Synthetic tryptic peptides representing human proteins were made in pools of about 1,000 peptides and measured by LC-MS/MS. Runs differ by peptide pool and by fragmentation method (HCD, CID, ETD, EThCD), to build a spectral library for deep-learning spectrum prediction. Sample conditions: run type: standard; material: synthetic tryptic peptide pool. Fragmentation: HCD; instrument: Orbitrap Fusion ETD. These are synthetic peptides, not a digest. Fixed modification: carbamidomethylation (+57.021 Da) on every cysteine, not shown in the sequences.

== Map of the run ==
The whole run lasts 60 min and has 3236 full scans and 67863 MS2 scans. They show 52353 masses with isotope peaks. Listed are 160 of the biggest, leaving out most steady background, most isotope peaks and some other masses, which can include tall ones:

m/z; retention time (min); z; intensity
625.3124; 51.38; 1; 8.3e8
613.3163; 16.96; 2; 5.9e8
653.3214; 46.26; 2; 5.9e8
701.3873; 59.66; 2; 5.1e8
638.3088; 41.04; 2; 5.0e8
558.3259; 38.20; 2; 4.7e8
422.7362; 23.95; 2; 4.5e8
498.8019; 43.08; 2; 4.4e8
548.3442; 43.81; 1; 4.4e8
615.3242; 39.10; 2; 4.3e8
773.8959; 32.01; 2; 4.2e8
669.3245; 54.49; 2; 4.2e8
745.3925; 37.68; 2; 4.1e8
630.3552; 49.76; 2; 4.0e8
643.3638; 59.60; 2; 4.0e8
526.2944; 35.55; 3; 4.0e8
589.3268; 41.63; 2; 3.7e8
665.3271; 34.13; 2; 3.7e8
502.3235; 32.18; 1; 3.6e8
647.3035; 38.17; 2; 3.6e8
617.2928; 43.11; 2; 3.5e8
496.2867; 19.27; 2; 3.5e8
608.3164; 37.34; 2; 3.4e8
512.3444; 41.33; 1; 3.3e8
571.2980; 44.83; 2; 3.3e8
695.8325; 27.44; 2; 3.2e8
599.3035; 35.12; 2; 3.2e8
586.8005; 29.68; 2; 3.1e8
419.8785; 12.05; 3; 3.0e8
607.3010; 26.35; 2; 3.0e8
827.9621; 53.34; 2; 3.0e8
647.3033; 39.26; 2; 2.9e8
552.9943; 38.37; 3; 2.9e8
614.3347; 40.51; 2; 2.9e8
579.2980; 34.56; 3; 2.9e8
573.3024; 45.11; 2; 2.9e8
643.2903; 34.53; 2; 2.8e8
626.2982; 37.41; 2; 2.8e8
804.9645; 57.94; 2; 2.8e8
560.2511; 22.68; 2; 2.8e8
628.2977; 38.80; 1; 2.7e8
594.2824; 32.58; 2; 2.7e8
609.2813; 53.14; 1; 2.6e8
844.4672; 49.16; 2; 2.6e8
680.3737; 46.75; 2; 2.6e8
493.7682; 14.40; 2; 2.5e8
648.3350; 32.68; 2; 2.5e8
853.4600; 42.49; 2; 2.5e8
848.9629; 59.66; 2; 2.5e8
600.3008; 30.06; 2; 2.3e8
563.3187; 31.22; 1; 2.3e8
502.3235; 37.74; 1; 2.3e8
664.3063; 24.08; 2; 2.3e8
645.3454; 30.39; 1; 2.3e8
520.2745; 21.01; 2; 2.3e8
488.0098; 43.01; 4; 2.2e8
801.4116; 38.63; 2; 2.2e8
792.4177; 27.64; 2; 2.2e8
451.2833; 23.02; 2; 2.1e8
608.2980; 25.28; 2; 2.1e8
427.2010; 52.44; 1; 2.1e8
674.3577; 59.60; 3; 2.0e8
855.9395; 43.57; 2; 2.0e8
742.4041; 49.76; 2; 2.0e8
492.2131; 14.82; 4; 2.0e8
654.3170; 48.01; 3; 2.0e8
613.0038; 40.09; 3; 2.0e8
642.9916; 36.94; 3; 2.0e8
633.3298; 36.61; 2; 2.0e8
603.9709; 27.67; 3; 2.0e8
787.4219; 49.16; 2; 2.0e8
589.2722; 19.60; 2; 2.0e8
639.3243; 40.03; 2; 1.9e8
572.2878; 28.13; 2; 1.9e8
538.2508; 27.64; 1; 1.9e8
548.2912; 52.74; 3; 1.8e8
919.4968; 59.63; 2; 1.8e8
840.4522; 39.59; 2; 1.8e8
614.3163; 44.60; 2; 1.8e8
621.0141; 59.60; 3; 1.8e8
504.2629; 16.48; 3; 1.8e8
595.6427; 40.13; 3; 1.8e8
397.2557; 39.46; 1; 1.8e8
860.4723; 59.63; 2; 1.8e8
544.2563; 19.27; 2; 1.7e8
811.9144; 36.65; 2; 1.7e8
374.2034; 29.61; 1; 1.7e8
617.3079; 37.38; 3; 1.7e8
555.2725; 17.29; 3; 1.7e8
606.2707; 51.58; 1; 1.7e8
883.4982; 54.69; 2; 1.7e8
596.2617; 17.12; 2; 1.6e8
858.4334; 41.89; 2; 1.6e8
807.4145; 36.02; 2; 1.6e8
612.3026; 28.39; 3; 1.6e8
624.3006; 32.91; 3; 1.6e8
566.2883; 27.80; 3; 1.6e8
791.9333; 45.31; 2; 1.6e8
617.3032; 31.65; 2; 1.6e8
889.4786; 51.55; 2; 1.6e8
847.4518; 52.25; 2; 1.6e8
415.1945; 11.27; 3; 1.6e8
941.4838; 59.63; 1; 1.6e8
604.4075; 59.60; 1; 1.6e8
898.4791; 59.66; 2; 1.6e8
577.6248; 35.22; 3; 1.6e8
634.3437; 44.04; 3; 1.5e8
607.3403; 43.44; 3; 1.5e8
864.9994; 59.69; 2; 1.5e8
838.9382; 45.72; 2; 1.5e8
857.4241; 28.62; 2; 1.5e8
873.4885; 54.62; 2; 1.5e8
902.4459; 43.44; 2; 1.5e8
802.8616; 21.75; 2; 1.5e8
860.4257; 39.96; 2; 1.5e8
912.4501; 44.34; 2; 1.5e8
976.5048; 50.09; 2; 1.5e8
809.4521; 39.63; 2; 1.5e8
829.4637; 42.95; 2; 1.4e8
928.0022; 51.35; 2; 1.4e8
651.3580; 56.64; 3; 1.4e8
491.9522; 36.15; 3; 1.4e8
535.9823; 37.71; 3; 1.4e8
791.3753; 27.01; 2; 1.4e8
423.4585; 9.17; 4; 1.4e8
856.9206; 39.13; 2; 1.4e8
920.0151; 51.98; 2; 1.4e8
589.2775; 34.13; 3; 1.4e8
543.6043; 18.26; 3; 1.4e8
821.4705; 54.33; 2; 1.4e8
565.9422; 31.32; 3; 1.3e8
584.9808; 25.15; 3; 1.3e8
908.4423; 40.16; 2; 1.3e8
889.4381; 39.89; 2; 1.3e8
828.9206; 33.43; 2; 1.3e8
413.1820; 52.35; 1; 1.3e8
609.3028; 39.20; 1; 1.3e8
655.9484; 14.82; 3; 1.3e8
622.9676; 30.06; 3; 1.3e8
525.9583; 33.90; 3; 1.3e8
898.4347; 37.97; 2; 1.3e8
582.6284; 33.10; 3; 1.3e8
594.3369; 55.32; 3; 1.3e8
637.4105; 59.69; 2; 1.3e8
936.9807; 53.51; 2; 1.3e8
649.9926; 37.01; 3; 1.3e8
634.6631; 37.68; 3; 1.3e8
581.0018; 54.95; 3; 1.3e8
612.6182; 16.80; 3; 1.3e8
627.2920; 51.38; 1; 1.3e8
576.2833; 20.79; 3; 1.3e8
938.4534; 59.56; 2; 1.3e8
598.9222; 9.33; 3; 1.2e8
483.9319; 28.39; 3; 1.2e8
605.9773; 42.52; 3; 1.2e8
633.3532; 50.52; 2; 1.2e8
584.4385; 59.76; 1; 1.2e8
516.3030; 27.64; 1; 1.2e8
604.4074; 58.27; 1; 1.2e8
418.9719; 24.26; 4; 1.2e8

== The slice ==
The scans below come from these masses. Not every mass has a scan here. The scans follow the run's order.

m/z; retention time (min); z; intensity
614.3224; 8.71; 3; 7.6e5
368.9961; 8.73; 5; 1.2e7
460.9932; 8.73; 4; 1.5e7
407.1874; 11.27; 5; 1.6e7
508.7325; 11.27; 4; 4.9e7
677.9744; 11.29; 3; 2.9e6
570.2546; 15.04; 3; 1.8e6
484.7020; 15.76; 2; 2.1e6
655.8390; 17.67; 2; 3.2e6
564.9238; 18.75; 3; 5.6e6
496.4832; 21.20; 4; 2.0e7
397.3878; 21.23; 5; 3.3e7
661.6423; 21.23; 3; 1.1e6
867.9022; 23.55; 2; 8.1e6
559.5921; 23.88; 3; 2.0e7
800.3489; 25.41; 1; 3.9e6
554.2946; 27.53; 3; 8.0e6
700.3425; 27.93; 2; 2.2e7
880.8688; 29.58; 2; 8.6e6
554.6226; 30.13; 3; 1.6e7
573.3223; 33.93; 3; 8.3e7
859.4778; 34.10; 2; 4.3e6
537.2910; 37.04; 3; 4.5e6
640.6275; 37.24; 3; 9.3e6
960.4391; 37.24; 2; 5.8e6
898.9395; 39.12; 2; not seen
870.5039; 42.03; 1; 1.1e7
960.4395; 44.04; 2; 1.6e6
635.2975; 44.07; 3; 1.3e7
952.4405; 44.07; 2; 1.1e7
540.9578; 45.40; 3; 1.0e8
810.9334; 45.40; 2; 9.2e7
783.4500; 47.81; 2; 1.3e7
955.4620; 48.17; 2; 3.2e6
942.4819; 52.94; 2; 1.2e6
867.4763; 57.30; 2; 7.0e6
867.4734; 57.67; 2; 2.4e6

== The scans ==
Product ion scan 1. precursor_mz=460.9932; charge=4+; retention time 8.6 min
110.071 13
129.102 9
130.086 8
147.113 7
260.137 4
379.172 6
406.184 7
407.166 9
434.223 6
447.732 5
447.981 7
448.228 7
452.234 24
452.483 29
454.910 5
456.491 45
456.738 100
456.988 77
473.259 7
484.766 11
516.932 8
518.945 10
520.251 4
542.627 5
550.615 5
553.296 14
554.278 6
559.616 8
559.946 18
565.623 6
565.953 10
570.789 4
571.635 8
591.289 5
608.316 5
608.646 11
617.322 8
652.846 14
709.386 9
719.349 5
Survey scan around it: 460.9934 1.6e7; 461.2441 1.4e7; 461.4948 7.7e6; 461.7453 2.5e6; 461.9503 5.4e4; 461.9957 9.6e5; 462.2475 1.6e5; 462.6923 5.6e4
Peaks accounted for: Imm-H (110.071) | y1-H2O+ (129.102) | y1-NH3+ (130.086) | y1+ (147.113) | b5-H2O++ (260.137) | b4-H2O+ (406.184) | b4-NH3+ (407.166) | y4+ (434.223) | p-H2O++++ (456.491) | p-NH3++++ (456.738) | p-NH3++++ M+1 (456.988) | y12+++ (473.259) | y8++ (484.766) | y13+++ (518.945) | b5-NH3+ (520.251) | y14+++ (542.627) | y9++ (553.296) | b15+++ (565.623) | b15+++ M+1 (565.953) | b10-NH3++ (570.789) | y15+++ (571.635) | b6-NH3+ (591.289) | b6+ (608.316) | y10++ (617.322) | y11++ (652.846) | y12++ (709.386) | b7-NH3+ (719.349)
Call: QSAHLAQHQRIHTGEK
Assignment confidence: 99%

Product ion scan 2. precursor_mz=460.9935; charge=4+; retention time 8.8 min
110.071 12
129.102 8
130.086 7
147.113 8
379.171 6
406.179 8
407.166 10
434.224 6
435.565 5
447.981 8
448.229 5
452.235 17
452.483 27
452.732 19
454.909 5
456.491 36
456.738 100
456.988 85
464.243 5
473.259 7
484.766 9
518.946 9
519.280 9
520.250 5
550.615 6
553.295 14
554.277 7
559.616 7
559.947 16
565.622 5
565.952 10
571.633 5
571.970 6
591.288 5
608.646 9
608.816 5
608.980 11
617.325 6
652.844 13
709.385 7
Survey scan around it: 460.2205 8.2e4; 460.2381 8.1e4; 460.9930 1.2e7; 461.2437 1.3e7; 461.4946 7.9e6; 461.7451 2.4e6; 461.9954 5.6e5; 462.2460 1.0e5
The same precursor as scan 1 and at about the same time. The peaks in common include scan 1's y8++, y9++, y10++, y11++, y12++, y12+++, y13+++ and y15+++.
Peaks accounted for: Imm-H (110.071) | y1-H2O+ (129.102) | y1-NH3+ (130.086) | y1+ (147.113) | b4-H2O+ (406.179) | b4-NH3+ (407.166) | y4+ (434.224) | y11+++ (435.565) | p-H2O++++ (456.491) | p-NH3++++ (456.738) | p-NH3++++ M+1 (456.988) | y12+++ (473.259) | y8++ (484.766) | y13+++ (518.946) | y13+++ M+1 (519.280) | b5-NH3+ (520.250) | y9++ (553.295) | b15+++ (565.622) | y15+++ (571.633) | y15+++ M+1 (571.970) | b6-NH3+ (591.288) | y10-NH3++ (608.816) | y10++ (617.325) | y11++ (652.844) | y12++ (709.385)
Call: QSAHLAQHQRIHTGEK
Assignment confidence: 99%

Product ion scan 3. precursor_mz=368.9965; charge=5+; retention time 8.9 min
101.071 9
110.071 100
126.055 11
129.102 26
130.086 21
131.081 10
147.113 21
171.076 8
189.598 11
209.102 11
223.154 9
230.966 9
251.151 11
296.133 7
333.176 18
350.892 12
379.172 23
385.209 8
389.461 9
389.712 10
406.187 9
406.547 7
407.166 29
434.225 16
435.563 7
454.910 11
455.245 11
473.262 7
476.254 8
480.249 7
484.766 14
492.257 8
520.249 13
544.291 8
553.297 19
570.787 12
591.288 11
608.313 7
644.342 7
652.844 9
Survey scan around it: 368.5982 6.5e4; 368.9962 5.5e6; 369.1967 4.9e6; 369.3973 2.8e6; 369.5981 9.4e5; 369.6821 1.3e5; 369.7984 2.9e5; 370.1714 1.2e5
The same neutral mass as scan 2, at another charge and at about the same time. Shared peaks include scan 2's y1+, y4+, y8++, y9++, y11++, y11+++ and y12+++.
Peaks accounted for: a1+ (101.071) | Imm-H (110.071) | y1-H2O+ (129.102) | y1-NH3+ (130.086) | y1+ (147.113) | y4-NH3++ (209.102) | internal-HL-CO (223.154) | internal-HL (251.151) | internal-SAH (296.133) | y3+ (333.176) | b4-H2O+ (406.187) | b4-NH3+ (407.166) | y4+ (434.225) | y11+++ (435.563) | y12+++ (473.262) | y8-NH3++ (476.254) | y8++ (484.766) | b5-NH3+ (520.249) | y9-H2O++ (544.291) | y9++ (553.297) | b10-NH3++ (570.787) | b6-NH3+ (591.288) | b6+ (608.313) | y11++ (652.844)
Call: QSAHLAQHQRIHTGEK
Assignment confidence: 99%

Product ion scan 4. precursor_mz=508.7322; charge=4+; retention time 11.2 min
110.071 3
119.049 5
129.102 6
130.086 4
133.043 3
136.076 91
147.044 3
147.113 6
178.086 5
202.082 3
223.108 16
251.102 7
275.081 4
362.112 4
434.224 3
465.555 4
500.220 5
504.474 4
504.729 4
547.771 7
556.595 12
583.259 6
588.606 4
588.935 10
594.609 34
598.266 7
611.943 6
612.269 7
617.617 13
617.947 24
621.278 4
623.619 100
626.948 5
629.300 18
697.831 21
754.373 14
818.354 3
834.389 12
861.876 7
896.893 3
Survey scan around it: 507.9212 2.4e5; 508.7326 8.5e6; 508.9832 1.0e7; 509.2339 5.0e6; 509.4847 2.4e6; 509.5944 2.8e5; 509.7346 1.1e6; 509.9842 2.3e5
Peaks accounted for: Imm-H (110.071) | y1-H2O+ (129.102) | y1-NH3+ (130.086) | Imm-C(cam) (133.043) | Imm-Y (136.076) | y1+ (147.113) | internal-SN (202.082) | a2+ (223.108) | b2+ (251.102) | internal-NC (275.081) | internal-SNC (362.112) | y4+ (434.224) | y11+++ (465.555) | p-NH3++++ (504.474) | p-NH3++++ M+1 (504.729) | y9++ (547.771) | y13+++ (556.595) | y14+++ (594.609) | y15+++ (623.619) | y10++ (629.300) | y11++ (697.831) | y12++ (754.373) | y13++ (834.389)
Call: YSNCLHYHERTHTGEK
Assignment confidence: 99%

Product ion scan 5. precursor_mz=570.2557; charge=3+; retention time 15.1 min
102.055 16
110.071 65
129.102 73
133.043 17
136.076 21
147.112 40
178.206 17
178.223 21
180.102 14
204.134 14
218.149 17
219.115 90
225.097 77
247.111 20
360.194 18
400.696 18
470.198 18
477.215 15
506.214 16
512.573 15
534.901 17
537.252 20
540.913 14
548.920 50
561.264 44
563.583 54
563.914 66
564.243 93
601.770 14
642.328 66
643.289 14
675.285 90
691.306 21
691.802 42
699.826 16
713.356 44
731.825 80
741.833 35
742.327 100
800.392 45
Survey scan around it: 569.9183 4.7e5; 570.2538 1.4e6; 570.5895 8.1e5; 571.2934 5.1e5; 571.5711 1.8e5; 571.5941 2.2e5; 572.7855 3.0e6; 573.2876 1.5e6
Peaks accounted for: Imm-E (102.055) | Imm-H (110.071) | y1-H2O+ (129.102) | y1+ (147.112) | y2+ (218.149) | a2+ (219.115) | internal-SH (225.097) | b2+ (247.111) | b3+ (360.194) | y8++ (400.696) | y11++ (537.252) | p-CH4SO+++ (548.920) | y12++ (601.770) | y6+ (642.328) | y13-CH4SO++ (643.289) | y13++ (675.285) | y14-CH4SO++ (699.826) | y7+ (713.356) | y14++ (731.825) | y8+ (800.392)
Call: M[+15.9949]VIM[+15.9949]ESGESAASHEAK
Assignment confidence: 99%

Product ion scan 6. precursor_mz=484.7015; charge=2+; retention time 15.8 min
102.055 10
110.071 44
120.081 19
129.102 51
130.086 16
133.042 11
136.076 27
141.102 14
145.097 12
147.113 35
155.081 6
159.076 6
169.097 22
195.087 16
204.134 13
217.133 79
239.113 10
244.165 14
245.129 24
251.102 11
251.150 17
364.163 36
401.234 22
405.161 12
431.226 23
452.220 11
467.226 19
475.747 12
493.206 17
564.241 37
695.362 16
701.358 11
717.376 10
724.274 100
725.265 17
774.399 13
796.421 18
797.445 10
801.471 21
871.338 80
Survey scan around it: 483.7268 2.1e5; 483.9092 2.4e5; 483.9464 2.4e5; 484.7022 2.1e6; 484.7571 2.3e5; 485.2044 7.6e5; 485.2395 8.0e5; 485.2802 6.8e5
Peaks accounted for: Imm-E (102.055) | Imm-F (120.081) | y1-H2O+ (129.102) | y1-NH3+ (130.086) | Imm-C(cam) (133.042) | y1+ (147.113) | y2+ (204.134) | a2+ (217.133) | b2+ (245.129) | y3+ (364.163) | b3+ (405.161) | y4+ (493.206) | y5+ (564.241) | y6+ (724.274) | y6+ M+1 (725.265)
Call: FPCAECGK
Assignment confidence: 90%
Other contenders: PFCAECGK (confidence 5%)

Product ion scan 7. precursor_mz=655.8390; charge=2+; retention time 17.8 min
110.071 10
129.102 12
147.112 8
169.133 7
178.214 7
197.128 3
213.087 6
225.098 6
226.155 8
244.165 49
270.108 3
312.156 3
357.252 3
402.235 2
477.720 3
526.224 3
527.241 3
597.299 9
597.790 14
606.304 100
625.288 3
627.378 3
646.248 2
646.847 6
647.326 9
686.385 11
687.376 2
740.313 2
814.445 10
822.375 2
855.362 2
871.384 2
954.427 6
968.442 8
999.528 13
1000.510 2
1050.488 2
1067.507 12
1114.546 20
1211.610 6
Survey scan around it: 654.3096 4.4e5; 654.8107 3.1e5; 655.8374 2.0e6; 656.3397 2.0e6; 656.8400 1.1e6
Peaks accounted for: y1-H2O+ (129.102) | y1+ (147.112) | y2-H2O+ (226.155) | y2+ (244.165) | p-H2O++ (646.847) | p-NH3++ (647.326) | b13-NH3+ (1050.488) | b13+ (1067.507)
Call: GLDGAKGDAGPAGPK
Assignment confidence: 50%

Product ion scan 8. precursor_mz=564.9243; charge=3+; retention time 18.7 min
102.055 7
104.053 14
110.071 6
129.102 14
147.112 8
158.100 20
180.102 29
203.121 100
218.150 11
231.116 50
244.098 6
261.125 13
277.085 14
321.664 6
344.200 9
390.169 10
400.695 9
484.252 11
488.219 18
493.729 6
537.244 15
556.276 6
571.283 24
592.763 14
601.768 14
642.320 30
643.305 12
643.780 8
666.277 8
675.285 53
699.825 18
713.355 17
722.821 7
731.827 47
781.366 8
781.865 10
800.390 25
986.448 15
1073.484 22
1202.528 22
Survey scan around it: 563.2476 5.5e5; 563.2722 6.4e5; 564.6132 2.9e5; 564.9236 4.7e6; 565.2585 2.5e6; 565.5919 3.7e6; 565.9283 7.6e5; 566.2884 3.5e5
Relative to scan 5, the neutral mass is about 15.99 Da lighter. Recurring here: scan 5's y6+, y7+, y8+, y8++, y11++, y12++, y13++ and y14++. Moved by the same mass: that scan's b2+ to 231.116, b3+ to 344.200.
Peaks accounted for: Imm-E (102.055) | Imm-M (104.053) | Imm-H (110.071) | y1-H2O+ (129.102) | y1+ (147.112) | a2+ (203.121) | y2+ (218.150) | b2+ (231.116) | internal-IM[+15.9949] (261.125) | internal-M[+15.9949]E (277.085) | y6++ (321.664) | b3+ (344.200) | internal-IM[+15.9949]E (390.169) | y8++ (400.695) | y4+ (484.252) | y14+++ (488.219) | y10++ (493.729) | y11++ (537.244) | b5-CH4SO+ (556.276) | y5+ (571.283) | y12-H2O++ (592.763) | y12++ (601.768) | y6+ (642.320) | b6-CH4SO+ (643.305) | y13-H2O++ (666.277) | y13++ (675.285) | y14-CH4SO++ (699.825) | y7+ (713.355) | y14-H2O++ (722.821) | y14++ (731.827) | y15++ (781.366) | y15++ M+1 (781.865) | y8+ (800.390) | y10+ (986.448) | y11+ (1073.484) | y12+ (1202.528)
Call: MVIM[+15.9949]ESGESAASHEAK
Assignment confidence: 99%

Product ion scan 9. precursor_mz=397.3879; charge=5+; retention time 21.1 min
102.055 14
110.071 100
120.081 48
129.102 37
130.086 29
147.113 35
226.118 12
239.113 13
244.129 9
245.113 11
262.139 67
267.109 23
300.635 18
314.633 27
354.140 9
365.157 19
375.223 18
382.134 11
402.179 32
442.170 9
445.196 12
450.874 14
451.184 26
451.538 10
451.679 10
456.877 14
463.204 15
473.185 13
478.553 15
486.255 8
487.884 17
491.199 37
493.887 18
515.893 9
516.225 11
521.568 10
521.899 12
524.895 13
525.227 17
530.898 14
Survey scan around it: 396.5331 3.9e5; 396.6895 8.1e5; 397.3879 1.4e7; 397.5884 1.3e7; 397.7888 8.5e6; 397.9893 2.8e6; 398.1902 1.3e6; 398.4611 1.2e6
Peaks accounted for: Imm-E (102.055) | Imm-H (110.071) | Imm-F (120.081) | y1-H2O+ (129.102) | y1-NH3+ (130.086) | y1+ (147.113) | a2+ (239.113) | y2-H2O+ (244.129) | y2-NH3+ (245.113) | y2+ (262.139) | b2+ (267.109) | b5++ (314.633) | b3+ (354.140) | b6++ (365.157) | y3+ (375.223) | b10+++ (402.179) | b8-H2O++ (442.170) | b8++ (451.184) | b8++ M+1 (451.679) | a4+ (463.204) | b4-H2O+ (473.185) | y4-H2O+ (486.255) | b4+ (491.199) | b12+++ (493.887)
Call: HESHHTGDFRFQEIDK
Assignment confidence: 99%

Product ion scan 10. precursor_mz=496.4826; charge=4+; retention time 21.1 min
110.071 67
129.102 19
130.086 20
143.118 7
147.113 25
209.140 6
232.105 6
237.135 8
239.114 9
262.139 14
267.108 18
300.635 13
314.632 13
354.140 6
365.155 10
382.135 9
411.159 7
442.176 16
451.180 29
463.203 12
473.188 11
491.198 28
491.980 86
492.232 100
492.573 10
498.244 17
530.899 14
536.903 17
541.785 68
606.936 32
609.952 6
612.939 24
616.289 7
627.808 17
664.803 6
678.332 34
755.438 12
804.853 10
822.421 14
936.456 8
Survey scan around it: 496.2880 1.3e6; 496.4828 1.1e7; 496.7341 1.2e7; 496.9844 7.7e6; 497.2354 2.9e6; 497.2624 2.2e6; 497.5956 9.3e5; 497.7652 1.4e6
The same neutral mass as scan 9, in a different charge state and at about the same time. Shared peaks include scan 9's b2+, b3+, b4+, b5++, b6++, b8++, y1+ and y2+.
Peaks accounted for: Imm-H (110.071) | y1-H2O+ (129.102) | y1-NH3+ (130.086) | y1+ (147.113) | a2+ (239.114) | y2+ (262.139) | b2+ (267.108) | b5++ (314.632) | b3+ (354.140) | b6++ (365.155) | internal-HTGD (411.159) | b8-H2O++ (442.176) | b8++ (451.180) | a4+ (463.203) | b4-H2O+ (473.188) | b4+ (491.198) | p-H2O++++ (491.980) | p-H2O++++ M+1 (492.232) | y12+++ (498.244) | b13+++ (536.903) | y8++ (541.785) | b15+++ (612.939) | y10++ (627.808) | y11++ (678.332) | b13++ (804.853)
Call: HESHHTGDFRFQEIDK
Assignment confidence: 99%

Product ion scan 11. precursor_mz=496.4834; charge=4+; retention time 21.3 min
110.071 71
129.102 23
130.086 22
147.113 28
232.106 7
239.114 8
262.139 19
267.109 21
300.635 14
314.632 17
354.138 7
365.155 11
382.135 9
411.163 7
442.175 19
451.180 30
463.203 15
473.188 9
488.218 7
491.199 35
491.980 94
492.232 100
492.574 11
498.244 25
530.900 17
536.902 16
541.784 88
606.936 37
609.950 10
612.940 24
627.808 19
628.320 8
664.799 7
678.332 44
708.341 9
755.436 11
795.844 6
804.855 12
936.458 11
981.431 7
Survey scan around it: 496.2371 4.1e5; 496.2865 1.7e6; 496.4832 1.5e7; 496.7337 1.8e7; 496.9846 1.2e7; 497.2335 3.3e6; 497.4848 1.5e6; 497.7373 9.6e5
The same neutral mass as scan 9, at another charge and at about the same time. Shared peaks include that scan's b2+, b3+, b4+, b5++, b6++, b8++, y1+ and y2+.
Peaks accounted for: Imm-H (110.071) | y1-H2O+ (129.102) | y1-NH3+ (130.086) | y1+ (147.113) | a2+ (239.114) | y2+ (262.139) | b2+ (267.109) | b5++ (314.632) | b3+ (354.138) | b6++ (365.155) | internal-HTGD (411.163) | b8-H2O++ (442.175) | b8++ (451.180) | a4+ (463.203) | b4-H2O+ (473.188) | b4+ (491.199) | p-H2O++++ (491.980) | p-H2O++++ M+1 (492.232) | y12+++ (498.244) | b13+++ (536.902) | y8++ (541.784) | b15+++ (612.940) | y10++ (627.808) | y10++ M+1 (628.320) | y11++ (678.332) | b13-H2O++ (795.844) | b13++ (804.855)
Call: HESHHTGDFRFQEIDK
Assignment confidence: 99%

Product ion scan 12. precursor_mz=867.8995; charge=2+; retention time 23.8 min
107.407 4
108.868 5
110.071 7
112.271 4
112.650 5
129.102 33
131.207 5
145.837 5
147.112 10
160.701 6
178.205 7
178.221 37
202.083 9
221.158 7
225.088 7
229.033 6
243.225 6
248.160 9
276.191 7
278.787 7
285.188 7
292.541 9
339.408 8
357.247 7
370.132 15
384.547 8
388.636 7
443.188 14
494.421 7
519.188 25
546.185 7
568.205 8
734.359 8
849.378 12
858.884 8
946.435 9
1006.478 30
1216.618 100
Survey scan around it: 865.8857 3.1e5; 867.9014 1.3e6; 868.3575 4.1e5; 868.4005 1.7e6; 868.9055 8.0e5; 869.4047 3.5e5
Peaks accounted for: no ion series assigned
Call: no peptide assigned

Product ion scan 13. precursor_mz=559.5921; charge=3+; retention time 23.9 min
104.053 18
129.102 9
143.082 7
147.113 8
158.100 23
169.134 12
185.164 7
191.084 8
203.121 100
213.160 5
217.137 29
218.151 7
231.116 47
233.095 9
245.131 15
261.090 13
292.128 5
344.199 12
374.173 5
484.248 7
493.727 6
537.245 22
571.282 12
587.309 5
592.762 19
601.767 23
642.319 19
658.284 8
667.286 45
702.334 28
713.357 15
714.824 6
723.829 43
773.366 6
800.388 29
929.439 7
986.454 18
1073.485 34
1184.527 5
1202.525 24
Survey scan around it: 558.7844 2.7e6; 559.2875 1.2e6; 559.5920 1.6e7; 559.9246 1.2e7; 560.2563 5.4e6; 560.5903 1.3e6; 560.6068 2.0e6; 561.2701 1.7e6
Compared with scan 8, the neutral mass is about 16.00 Da lighter. Shared peaks include that scan's y7+, y8+, y10+, y10++, y11+, y11++, y12+ and y12++. Shifted by that mass, divided by the ion's charge: scan 8's y13++ to 667.286, y14++ to 723.829, y15++ to 773.366.
Peaks accounted for: Imm-M (104.053) | y1-H2O+ (129.102) | internal-AA (143.082) | y1+ (147.113) | internal-VI-CO (185.164) | a2+ (203.121) | internal-VI (213.160) | internal-IM-CO (217.137) | y2+ (218.151) | b2+ (231.116) | internal-ME-CO (233.095) | internal-IM (245.131) | internal-ME (261.090) | b3+ (344.199) | internal-IME (374.173) | y4+ (484.248) | y10++ (493.727) | y11++ (537.245) | y5+ (571.282) | y12-H2O++ (592.762) | y12++ (601.767) | y6+ (642.319) | y13-H2O++ (658.284) | y13++ (667.286) | y7+ (713.357) | y14-H2O++ (714.824) | y14++ (723.829) | y15++ (773.366) | y8+ (800.388) | y9+ (929.439) | y10+ (986.454) | y11+ (1073.485) | y12+ (1202.525)
Call: MVIMESGESAASHEAK
Assignment confidence: 99%

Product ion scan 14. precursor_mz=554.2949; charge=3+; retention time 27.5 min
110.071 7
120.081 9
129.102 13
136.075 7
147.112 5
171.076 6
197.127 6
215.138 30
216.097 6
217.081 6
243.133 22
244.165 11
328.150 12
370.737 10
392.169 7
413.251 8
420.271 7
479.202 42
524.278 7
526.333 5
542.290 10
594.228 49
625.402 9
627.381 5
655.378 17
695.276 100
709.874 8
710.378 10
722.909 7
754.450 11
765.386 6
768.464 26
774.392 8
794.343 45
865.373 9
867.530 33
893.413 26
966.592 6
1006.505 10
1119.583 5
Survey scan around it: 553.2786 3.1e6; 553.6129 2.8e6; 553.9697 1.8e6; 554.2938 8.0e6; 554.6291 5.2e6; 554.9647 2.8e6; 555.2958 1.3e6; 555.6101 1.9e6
Peaks accounted for: a2+ (215.138) | internal-TD (217.081) | b2+ (243.133) | y3+ (392.169) | internal-NGKL (413.251) | y4+ (479.202) | b5-H2O+ (524.278) | b5+ (542.290) | y5+ (594.228) | a6+ (627.381) | b6+ (655.378) | y6+ (695.276) | y13++ (709.874) | y13++ M+1 (710.378) | y14-H2O++ (765.386) | b7+ (768.464) | y14++ (774.392) | y7+ (794.343) | b8+ (867.530) | y8+ (893.413) | b9+ (966.592) | y9+ (1006.505) | y10+ (1119.583)
Call: IENGKLIVVTDSCGR
Assignment confidence: 99%

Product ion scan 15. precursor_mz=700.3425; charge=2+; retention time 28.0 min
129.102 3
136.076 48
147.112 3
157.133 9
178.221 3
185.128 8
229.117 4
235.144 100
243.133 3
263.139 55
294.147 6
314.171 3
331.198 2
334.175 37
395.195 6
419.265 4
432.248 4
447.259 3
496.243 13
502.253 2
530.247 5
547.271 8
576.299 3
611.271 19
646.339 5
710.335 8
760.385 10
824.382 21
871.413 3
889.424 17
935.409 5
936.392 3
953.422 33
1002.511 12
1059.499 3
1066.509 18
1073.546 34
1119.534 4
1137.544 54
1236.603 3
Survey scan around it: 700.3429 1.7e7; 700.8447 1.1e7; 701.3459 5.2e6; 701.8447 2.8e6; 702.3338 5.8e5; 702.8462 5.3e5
Peaks accounted for: y1-H2O+ (129.102) | Imm-Y (136.076) | y1+ (147.112) | internal-AL-CO (157.133) | internal-AL (185.128) | a2+ (235.144) | internal-LE (243.133) | b2+ (263.139) | y2+ (294.147) | internal-ALE (314.171) | y3-CH4SO+ (331.198) | b3+ (334.175) | y3+ (395.195) | a4+ (419.265) | y4-CH4SO+ (432.248) | b4+ (447.259) | y4+ (496.243) | y5-CH4SO+ (547.271) | b5+ (576.299) | y5+ (611.271) | y6-CH4SO+ (646.339) | y6+ (710.335) | y7-CH4SO+ (760.385) | y7+ (824.382) | y8-CH4SO+ (889.424) | y8-H2O+ (935.409) | y8-NH3+ (936.392) | y8+ (953.422) | y9-CH4SO+ (1002.511) | y9+ (1066.509) | y10-CH4SO+ (1073.546) | y10-H2O+ (1119.534) | y10+ (1137.544) | y11+ (1236.603)
Call: YVALENVDTTM[+15.9949]K
Assignment confidence: 99%

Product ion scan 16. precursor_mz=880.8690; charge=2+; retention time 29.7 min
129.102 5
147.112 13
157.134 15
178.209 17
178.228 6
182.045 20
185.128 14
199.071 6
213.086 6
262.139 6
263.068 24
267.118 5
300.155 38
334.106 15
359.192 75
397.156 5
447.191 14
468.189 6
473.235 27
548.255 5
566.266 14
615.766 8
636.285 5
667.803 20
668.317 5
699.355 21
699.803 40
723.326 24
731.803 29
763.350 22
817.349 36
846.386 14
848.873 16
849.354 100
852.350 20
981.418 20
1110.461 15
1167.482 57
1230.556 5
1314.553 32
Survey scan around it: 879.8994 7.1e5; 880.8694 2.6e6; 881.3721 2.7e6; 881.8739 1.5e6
Peaks accounted for: y1-H2O+ (129.102) | y1+ (147.112) | a2+ (157.134) | b2+ (185.128) | internal-PD (213.086) | y2+ (262.139) | internal-DM[+15.9949] (263.068) | b3+ (300.155) | internal-ADM[+15.9949] (334.106) | y3+ (359.192) | b4+ (447.191) | y4+ (473.235) | y5+ (636.285) | y6+ (723.326) | p-CH4SO++ (848.873) | y8+ (981.418) | y9+ (1110.461) | y10+ (1167.482) | y11+ (1314.553)
Call: LADM[+15.9949]FGEEESYNPDK
Assignment confidence: 99%

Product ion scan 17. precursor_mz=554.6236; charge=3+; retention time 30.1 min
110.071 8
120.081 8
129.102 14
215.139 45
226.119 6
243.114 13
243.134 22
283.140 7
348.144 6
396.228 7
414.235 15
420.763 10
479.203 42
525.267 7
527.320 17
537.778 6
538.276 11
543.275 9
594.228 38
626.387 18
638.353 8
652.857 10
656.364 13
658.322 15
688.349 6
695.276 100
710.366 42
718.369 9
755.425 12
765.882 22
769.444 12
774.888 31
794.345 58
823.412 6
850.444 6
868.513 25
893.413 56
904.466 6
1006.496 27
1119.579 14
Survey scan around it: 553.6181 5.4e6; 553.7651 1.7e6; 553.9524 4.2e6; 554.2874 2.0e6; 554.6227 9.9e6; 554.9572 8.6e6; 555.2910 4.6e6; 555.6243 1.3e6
Against scan 14, the neutral mass is about 0.99 Da heavier. The peaks in common include that scan's b2+, y4+, y5+, y6+, y7+, y8+, y9+ and y10+. Shifted by that mass, divided by the ion's charge: that scan's b5+ to 543.275, b6+ to 656.364, b7+ to 769.444, b8+ to 868.513, y13++ to 710.366.
Peaks accounted for: a2+ (215.139) | b2+ (243.134) | y6++ (348.144) | internal-N[+0.9840]GKL (414.235) | y4+ (479.203) | b5-H2O+ (525.267) | b5+ (543.275) | y5+ (594.228) | b6-H2O+ (638.353) | y12++ (652.857) | b6+ (656.364) | y6+ (695.276) | y13++ (710.366) | y14-H2O++ (765.882) | b7+ (769.444) | y14++ (774.888) | y7+ (794.345) | b8+ (868.513) | y8+ (893.413) | y9+ (1006.496) | y10+ (1119.579)
Call: IEN[+0.9840]GKLIVVTDSCGR
Assignment confidence: 99%

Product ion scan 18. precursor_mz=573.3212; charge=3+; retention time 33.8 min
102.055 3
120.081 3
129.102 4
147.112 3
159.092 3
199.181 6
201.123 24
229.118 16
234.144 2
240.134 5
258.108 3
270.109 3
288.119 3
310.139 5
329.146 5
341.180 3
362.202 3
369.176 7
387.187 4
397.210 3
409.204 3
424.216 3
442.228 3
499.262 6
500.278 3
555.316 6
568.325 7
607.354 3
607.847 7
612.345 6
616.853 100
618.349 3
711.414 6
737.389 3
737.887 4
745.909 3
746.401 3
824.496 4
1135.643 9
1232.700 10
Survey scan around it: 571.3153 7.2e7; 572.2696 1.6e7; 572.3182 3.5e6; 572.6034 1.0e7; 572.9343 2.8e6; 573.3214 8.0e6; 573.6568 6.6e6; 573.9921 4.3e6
Peaks accounted for: Imm-E (102.055) | y1-H2O+ (129.102) | y1+ (147.112) | a2+ (201.123) | b2+ (229.118) | y2+ (234.144) | internal-EGT-H2O (270.109) | internal-EGT (288.119) | internal-PPD (310.139) | y3+ (362.202) | b4-H2O+ (369.176) | b4+ (387.187) | internal-VPPD (409.204) | y4+ (499.262) | y10++ (568.325) | y11-H2O++ (607.847) | y5+ (612.345) | y11++ (616.853) | y6+ (711.414) | y7+ (824.496) | y10+ (1135.643) | y11+ (1232.700)
Call: VEGTVPPDVLVIHQSK
Assignment confidence: 99%

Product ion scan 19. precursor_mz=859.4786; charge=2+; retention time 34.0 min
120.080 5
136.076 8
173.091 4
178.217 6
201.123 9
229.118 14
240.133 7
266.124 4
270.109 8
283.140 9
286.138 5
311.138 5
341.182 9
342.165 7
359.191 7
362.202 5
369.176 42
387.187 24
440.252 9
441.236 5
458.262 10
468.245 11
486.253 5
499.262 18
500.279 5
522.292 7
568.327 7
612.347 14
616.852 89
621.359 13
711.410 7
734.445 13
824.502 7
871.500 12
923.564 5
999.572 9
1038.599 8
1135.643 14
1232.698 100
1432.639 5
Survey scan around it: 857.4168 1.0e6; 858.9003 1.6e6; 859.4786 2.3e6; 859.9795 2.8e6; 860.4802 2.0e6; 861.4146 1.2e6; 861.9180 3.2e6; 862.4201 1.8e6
The same neutral mass as scan 18, at another charge and at about the same time. The peaks in common include that scan's y4+, y5+, y6+, y7+, y10+, y10++, y11+ and y11++.
Peaks accounted for: a2+ (201.123) | b2+ (229.118) | internal-HQ (266.124) | b3+ (286.138) | a4+ (359.191) | y3+ (362.202) | b4-H2O+ (369.176) | b4+ (387.187) | a5+ (458.262) | b5-H2O+ (468.245) | b5+ (486.253) | y4+ (499.262) | internal-PPDVL (522.292) | y10++ (568.327) | y5+ (612.347) | y11++ (616.852) | internal-PPDVLV (621.359) | y6+ (711.410) | y7+ (824.502) | y8+ (923.564) | y9+ (1038.599) | y10+ (1135.643) | y11+ (1232.698)
Call: VEGTVPPDVLVIHQSK
Assignment confidence: 99%

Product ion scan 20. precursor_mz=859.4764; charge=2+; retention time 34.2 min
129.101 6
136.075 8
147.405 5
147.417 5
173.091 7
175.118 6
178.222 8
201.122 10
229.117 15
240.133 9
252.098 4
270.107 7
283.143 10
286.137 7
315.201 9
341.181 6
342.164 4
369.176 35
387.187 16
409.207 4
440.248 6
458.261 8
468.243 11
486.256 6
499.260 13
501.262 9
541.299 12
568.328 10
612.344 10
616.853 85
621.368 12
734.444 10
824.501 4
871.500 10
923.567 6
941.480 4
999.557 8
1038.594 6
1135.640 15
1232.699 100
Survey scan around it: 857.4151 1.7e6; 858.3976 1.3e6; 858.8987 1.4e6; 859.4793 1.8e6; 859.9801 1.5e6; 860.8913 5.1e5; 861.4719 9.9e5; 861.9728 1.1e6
Same neutral mass as scan 18, at another charge and at about the same time. The peaks in common include scan 18's b4+, y4+, y5+, y7+, y10+, y10++, y11+ and y11++.
Peaks accounted for: y1-H2O+ (129.101) | a2+ (201.122) | b2+ (229.117) | b3+ (286.137) | b4-H2O+ (369.176) | b4+ (387.187) | internal-VPPD (409.207) | a5+ (458.261) | b5-H2O+ (468.243) | b5+ (486.256) | y4+ (499.260) | y10++ (568.328) | y5+ (612.344) | y11++ (616.853) | internal-PPDVLV (621.368) | y7+ (824.501) | y8+ (923.567) | y9+ (1038.594) | y10+ (1135.640) | y11+ (1232.699)
Call: VEGTVPPDVLVIHQSK
Assignment confidence: 99%

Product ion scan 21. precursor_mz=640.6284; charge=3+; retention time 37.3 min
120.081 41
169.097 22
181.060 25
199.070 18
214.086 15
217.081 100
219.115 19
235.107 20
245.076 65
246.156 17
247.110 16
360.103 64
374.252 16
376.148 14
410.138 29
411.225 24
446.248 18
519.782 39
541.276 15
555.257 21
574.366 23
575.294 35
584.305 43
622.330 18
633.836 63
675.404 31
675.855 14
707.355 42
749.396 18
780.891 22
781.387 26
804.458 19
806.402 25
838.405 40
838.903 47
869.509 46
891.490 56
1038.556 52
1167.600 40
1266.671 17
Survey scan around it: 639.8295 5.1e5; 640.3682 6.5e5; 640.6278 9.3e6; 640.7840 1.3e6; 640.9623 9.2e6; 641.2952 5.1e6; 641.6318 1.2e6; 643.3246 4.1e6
Peaks accounted for: Imm-F (120.081) | a2+ (217.081) | internal-M[+15.9949]V-CO (219.115) | internal-FS (235.107) | b2+ (245.076) | y2+ (246.156) | internal-M[+15.9949]V (247.110) | b3+ (360.103) | y3+ (374.252) | internal-M[+15.9949]VE (376.148) | internal-DFM[+15.9949] (410.138) | y8++ (446.248) | y9++ (519.782) | y5+ (574.366) | y10-H2O++ (575.294) | y10++ (584.305) | y11++ (633.836) | y12++ (707.355) | y13++ (780.891) | y13++ M+1 (781.387) | y7+ (804.458) | y14-CH4SO++ (806.402) | y14++ (838.405) | y14++ M+1 (838.903) | y8+ (891.490) | y9+ (1038.556) | y10+ (1167.600) | y11+ (1266.671)
Call: DEDFM[+15.9949]VEFSETSLKAR
Assignment confidence: 99%

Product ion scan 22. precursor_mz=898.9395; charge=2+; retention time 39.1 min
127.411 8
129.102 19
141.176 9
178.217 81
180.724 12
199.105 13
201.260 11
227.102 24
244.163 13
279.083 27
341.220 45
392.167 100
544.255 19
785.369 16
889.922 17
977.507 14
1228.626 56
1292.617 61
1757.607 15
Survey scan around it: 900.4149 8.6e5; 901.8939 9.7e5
Peaks accounted for: no ion series assigned
Call: not identified

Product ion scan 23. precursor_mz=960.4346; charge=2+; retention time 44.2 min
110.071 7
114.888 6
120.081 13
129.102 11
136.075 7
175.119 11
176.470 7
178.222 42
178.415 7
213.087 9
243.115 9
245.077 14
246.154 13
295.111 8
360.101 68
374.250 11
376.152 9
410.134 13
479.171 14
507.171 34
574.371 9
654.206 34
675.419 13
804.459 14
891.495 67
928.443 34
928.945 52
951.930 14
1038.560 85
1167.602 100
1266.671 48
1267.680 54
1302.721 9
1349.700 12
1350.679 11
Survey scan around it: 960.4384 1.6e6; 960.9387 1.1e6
The same neutral mass as scan 21, in a different charge state, but 7 min later. Shared peaks include scan 21's y2+, y3+, y5+, y7+, y8+, y9+, y10+ and y11+.
Peaks accounted for: Imm-F (120.081) | y1+ (175.119) | b2+ (245.077) | y2+ (246.154) | internal-FM[+15.9949] (295.111) | b3+ (360.101) | y3+ (374.250) | internal-M[+15.9949]VE (376.152) | internal-DFM[+15.9949] (410.134) | a4+ (479.171) | b4+ (507.171) | y5+ (574.371) | b5+ (654.206) | y6+ (675.419) | y7+ (804.459) | y8+ (891.495) | p-CH4SO++ (928.443) | p-CH4SO++ M+1 (928.945) | p-NH3++ (951.930) | y9+ (1038.560) | y10+ (1167.602) | y11+ (1266.671) | y11+ M+1 (1267.680) | y12-CH4SO+ (1349.700)
Call: DEDFM[+15.9949]VEFSETSLKAR
Assignment confidence: 99%

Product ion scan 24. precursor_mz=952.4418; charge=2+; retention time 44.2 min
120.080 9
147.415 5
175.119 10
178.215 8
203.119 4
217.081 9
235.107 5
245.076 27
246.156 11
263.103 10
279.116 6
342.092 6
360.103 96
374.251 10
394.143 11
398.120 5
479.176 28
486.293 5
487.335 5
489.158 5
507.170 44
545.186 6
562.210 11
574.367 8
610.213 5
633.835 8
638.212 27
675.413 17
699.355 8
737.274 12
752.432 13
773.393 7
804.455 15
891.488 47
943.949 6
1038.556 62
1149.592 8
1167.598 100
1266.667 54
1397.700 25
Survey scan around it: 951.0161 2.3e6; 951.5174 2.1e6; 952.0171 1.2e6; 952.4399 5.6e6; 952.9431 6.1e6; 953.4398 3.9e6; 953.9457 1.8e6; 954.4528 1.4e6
Against scan 23, the neutral mass is about 15.99 Da lighter. Shared peaks include scan 23's y3+, y5+, y6+, y7+, y8+, y9+, y10+ and y11+. Shifted by that mass: scan 23's b5+ to 638.212.
Peaks accounted for: Imm-F (120.080) | y1+ (175.119) | a2+ (217.081) | internal-FS (235.107) | b2+ (245.076) | y2+ (246.156) | internal-DF (263.103) | internal-FM (279.116) | b3-H2O+ (342.092) | b3+ (360.103) | y3+ (374.251) | internal-DFM (394.143) | a4+ (479.176) | y4+ (487.335) | b4-H2O+ (489.158) | b4+ (507.170) | y5+ (574.367) | a5+ (610.213) | y11++ (633.835) | b5+ (638.212) | y6+ (675.413) | y12++ (699.355) | b6+ (737.274) | y7+ (804.455) | y8+ (891.488) | y9+ (1038.556) | y10-H2O+ (1149.592) | y10+ (1167.598) | y11+ (1266.667) | y12+ (1397.700)
Call: DEDFMVEFSETSLKAR
Assignment confidence: 99%

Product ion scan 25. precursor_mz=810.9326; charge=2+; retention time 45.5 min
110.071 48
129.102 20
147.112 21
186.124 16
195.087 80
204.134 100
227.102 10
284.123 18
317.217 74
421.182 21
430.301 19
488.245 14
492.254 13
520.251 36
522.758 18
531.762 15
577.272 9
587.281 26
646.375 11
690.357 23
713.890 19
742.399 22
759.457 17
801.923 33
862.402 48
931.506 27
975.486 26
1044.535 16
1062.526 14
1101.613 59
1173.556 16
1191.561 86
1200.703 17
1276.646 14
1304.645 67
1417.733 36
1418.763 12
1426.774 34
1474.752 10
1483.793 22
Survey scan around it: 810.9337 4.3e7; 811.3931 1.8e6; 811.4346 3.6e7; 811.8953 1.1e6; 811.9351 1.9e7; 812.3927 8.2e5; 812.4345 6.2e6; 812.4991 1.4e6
Peaks accounted for: Imm-H (110.071) | y1-H2O+ (129.102) | y1+ (147.112) | y2-H2O+ (186.124) | b2+ (195.087) | y2+ (204.134) | internal-PE (227.102) | internal-GPE (284.123) | y3+ (317.217) | b4+ (421.182) | y4+ (430.301) | b10++ (488.245) | a5+ (492.254) | b5+ (520.251) | b11-H2O++ (522.758) | b11++ (531.762) | b6+ (577.272) | b12-H2O++ (587.281) | y6+ (646.375) | b7+ (690.357) | y14++ (713.890) | y15++ (742.399) | y7+ (759.457) | p-H2O++ (801.923) | b9+ (862.402) | y9+ (931.506) | b10+ (975.486) | b11+ (1062.526) | y11+ (1101.613) | b12-H2O+ (1173.556) | b12+ (1191.561) | a13+ (1276.646) | b13+ (1304.645) | b14+ (1417.733) | y14+ (1426.774) | b15+ (1474.752) | y15+ (1483.793)
Call: HGPEVGLGDLSEIIGK
Assignment confidence: 99%

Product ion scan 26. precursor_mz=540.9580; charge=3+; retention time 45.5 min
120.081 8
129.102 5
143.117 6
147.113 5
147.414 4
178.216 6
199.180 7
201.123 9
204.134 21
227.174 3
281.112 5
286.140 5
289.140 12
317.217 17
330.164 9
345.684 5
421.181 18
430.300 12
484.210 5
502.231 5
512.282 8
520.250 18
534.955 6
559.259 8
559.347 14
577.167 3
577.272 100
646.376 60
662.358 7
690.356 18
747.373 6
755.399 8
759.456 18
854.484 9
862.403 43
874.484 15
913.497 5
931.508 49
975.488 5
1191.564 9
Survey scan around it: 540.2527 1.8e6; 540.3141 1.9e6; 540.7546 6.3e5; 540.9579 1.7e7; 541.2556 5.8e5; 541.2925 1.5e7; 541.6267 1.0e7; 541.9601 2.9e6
Same neutral mass as scan 25, in a different charge state and at about the same time. Shared peaks include scan 25's b12+, y1+, y2+, y3+, y4+, y6+, y7+ and y9+.
Peaks accounted for: y1-H2O+ (129.102) | y1+ (147.113) | internal-II-CO (199.180) | internal-LS (201.123) | y2+ (204.134) | internal-II (227.174) | internal-EVG (286.140) | b6++ (289.140) | y3+ (317.217) | internal-LSE (330.164) | b7++ (345.684) | b4+ (421.181) | y4+ (430.300) | b5+ (520.250) | p-H2O+++ (534.955) | b6-H2O+ (559.259) | y5+ (559.347) | b6+ (577.272) | y6+ (646.376) | a7+ (662.358) | b7+ (690.356) | b8+ (747.373) | y7+ (759.456) | b9+ (862.403) | y8+ (874.484) | y9-H2O+ (913.497) | y9+ (931.508) | b10+ (975.488) | b12+ (1191.564)
Call: HGPEVGLGDLSEIIGK
Assignment confidence: 99%

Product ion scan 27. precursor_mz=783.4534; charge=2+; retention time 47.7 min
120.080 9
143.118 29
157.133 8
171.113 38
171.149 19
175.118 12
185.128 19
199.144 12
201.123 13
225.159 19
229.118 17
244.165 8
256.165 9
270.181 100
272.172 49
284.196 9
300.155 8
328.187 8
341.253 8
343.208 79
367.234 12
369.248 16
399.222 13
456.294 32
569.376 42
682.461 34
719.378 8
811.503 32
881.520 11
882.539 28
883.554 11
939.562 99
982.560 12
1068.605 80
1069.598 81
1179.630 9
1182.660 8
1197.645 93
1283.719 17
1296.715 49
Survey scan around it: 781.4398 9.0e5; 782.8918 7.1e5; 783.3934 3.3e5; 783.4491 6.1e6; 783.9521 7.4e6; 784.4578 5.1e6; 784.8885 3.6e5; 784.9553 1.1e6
Peaks accounted for: a2+ (143.118) | internal-LA-CO (157.133) | b2+ (171.113) | internal-VV-CO (171.149) | y1+ (175.118) | internal-LA (185.128) | internal-VV (199.144) | internal-VE-CO (201.123) | internal-VE (229.118) | b3+ (270.181) | y2+ (272.172) | internal-VVE (328.187) | a4+ (341.253) | y3+ (343.208) | b4+ (369.248) | y4+ (456.294) | y5+ (569.376) | y6+ (682.461) | y7+ (811.503) | y8+ (882.539) | y8+ M+1 (883.554) | y9+ (939.562) | y10+ (1068.605) | y10+ M+1 (1069.598) | y11-H2O+ (1179.630) | y11+ (1197.645) | y12+ (1296.715)
Call: GIVVEEGAEILLAPR
Assignment confidence: 90%

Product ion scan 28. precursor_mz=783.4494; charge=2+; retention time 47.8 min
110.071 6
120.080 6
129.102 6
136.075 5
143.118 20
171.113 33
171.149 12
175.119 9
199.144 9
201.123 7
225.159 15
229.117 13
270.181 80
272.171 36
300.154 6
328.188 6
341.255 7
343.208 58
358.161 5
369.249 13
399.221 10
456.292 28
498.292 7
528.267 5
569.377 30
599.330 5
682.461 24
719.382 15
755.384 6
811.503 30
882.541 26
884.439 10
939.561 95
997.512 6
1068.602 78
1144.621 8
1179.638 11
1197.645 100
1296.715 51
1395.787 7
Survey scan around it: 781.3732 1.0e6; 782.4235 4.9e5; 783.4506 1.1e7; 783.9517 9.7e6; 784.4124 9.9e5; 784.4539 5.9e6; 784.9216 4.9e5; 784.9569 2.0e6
Same precursor as scan 27 and at about the same time. The peaks in common include scan 27's y5+, y6+, y7+, y8+, y9+, y10+, y11+ and y12+.
Peaks accounted for: a2+ (143.118) | b2+ (171.113) | internal-VV-CO (171.149) | y1+ (175.119) | internal-VV (199.144) | internal-VE-CO (201.123) | internal-VE (229.117) | b3+ (270.181) | y2+ (272.171) | internal-VVE (328.188) | a4+ (341.255) | y3+ (343.208) | internal-VEE (358.161) | b4+ (369.249) | y4+ (456.292) | b5+ (498.292) | y5+ (569.377) | y11++ (599.330) | y6+ (682.461) | y7+ (811.503) | y8+ (882.541) | b9+ (884.439) | y9+ (939.561) | b10+ (997.512) | y10+ (1068.602) | y11-H2O+ (1179.638) | y11+ (1197.645) | y12+ (1296.715) | y13+ (1395.787)
Call: GIVVEEGAEILLAPR
Assignment confidence: 99%

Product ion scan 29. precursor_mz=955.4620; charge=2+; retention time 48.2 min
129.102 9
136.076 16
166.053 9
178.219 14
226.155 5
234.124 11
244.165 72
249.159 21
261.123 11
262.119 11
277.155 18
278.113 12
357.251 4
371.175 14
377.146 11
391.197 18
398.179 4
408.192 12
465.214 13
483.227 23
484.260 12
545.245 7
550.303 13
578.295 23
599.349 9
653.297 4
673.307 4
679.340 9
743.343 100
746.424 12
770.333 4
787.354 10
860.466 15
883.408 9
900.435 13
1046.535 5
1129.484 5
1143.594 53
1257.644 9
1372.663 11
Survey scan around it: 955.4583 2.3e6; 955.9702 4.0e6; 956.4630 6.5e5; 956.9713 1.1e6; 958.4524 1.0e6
Peaks accounted for: y1-H2O+ (129.102) | Imm-Y (136.076) | y2-H2O+ (226.155) | internal-NF-CO (234.124) | y2+ (244.165) | a2+ (249.159) | internal-NF (262.119) | b2+ (277.155) | internal-YN (278.113) | y3+ (357.251) | internal-NFD (377.146) | b3+ (391.197) | internal-NPW (398.179) | internal-PWNF (545.245) | y5+ (599.349) | b5+ (653.297) | internal-PWNFQ (673.307) | y6+ (746.424) | internal-PWNFQN (787.354) | y7+ (860.466) | y8+ (1046.535) | y9+ (1143.594) | y10+ (1257.644) | y11+ (1372.663)
Call: LYNFDNPWNFQNIPK
Assignment confidence: 99%

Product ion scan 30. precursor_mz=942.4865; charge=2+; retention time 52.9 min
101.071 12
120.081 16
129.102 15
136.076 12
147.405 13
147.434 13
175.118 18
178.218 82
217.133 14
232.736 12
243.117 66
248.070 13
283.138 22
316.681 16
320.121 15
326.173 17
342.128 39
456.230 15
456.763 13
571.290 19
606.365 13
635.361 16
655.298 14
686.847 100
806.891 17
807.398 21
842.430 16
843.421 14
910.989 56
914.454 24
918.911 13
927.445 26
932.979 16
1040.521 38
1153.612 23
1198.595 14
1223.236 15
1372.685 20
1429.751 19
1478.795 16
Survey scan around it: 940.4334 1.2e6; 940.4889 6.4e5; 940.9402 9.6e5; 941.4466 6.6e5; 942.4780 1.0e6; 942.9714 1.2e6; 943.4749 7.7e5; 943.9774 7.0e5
Peaks accounted for: no ion series assigned
Call: unknown

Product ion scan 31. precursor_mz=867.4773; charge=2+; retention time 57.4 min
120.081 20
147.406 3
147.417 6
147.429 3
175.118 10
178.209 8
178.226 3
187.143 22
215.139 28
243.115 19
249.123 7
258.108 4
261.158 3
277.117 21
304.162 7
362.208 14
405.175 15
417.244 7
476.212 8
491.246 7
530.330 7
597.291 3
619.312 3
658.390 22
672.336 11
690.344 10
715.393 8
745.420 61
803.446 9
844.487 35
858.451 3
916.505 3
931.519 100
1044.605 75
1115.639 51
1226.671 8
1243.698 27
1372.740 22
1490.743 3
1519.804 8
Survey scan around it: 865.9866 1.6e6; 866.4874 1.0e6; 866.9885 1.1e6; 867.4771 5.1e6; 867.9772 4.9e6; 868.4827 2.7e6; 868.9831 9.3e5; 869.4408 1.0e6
Peaks accounted for: Imm-F (120.081) | y1+ (175.118) | a2+ (187.143) | b2+ (215.139) | internal-FE-CO (249.123) | internal-EQ (258.108) | internal-LF (261.158) | internal-FE (277.117) | y2+ (304.162) | b3+ (362.208) | internal-FEQ (405.175) | y3+ (417.244) | internal-FEQA (476.212) | b4+ (491.246) | y4+ (530.330) | b5+ (619.312) | y6+ (658.390) | b6-H2O+ (672.336) | b6+ (690.344) | y7+ (745.420) | y8+ (844.487) | y9+ (931.519) | y10+ (1044.605) | y11+ (1115.639) | y12-NH3+ (1226.671) | y12+ (1243.698) | y13+ (1372.740) | y14+ (1519.804)
Call: TLFEQALSVSGALLER
Assignment confidence: 99%

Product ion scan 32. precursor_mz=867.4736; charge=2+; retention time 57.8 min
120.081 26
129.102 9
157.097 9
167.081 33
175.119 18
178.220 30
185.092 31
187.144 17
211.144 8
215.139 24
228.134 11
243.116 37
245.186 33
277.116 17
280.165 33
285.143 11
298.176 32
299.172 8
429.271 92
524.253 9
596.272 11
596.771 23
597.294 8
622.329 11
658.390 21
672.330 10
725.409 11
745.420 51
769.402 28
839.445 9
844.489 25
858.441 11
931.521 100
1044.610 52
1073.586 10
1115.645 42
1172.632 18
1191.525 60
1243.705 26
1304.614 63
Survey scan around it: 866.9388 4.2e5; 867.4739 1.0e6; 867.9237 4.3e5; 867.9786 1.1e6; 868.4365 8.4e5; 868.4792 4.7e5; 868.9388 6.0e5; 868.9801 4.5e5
Same precursor as scan 31 and at about the same time. Recurring here: that scan's y1+, y6+, y7+, y8+, y9+, y10+, y11+ and y12+.
Peaks accounted for: Imm-F (120.081) | y1+ (175.119) | a2+ (187.144) | b2+ (215.139) | y6+ (658.390) | b6-H2O+ (672.330) | y7+ (745.420) | y8+ (844.489) | y9+ (931.521) | y10+ (1044.610) | y11+ (1115.645) | y12+ (1243.705)
Call: TLFEQALSVSGALLER
Assignment confidence: 99%

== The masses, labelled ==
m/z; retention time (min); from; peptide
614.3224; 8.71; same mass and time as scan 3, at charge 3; QSAHLAQHQRIHTGEK
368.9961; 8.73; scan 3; QSAHLAQHQRIHTGEK
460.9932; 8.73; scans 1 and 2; QSAHLAQHQRIHTGEK
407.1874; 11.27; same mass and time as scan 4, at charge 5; YSNCLHYHERTHTGEK
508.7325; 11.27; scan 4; YSNCLHYHERTHTGEK
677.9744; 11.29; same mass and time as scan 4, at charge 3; YSNCLHYHERTHTGEK
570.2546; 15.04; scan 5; M[+15.9949]VIM[+15.9949]ESGESAASHEAK
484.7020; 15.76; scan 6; FPCAECGK
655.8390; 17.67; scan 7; GLDGAKGDAGPAGPK (uncertain)
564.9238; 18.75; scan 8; MVIM[+15.9949]ESGESAASHEAK
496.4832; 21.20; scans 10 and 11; HESHHTGDFRFQEIDK
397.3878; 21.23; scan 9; HESHHTGDFRFQEIDK
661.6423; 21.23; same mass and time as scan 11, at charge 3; HESHHTGDFRFQEIDK
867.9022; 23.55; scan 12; unknown
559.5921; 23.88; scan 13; MVIMESGESAASHEAK
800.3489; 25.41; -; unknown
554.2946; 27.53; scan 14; IENGKLIVVTDSCGR
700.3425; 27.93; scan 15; YVALENVDTTM[+15.9949]K
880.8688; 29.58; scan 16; LADM[+15.9949]FGEEESYNPDK
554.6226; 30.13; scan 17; IEN[+0.9840]GKLIVVTDSCGR
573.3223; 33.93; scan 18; VEGTVPPDVLVIHQSK
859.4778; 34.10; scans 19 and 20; VEGTVPPDVLVIHQSK
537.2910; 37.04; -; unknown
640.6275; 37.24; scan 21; DEDFM[+15.9949]VEFSETSLKAR
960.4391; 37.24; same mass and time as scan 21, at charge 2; DEDFM[+15.9949]VEFSETSLKAR
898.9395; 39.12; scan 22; unknown
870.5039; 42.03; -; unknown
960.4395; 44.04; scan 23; DEDFM[+15.9949]VEFSETSLKAR
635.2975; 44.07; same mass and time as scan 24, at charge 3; DEDFMVEFSETSLKAR
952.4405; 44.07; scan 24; DEDFMVEFSETSLKAR
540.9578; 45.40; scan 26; HGPEVGLGDLSEIIGK
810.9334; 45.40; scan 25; HGPEVGLGDLSEIIGK
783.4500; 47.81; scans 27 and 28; GIVVEEGAEILLAPR
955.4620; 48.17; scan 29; LYNFDNPWNFQNIPK
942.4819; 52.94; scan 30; unknown
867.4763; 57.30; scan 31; TLFEQALSVSGALLER
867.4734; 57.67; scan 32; TLFEQALSVSGALLER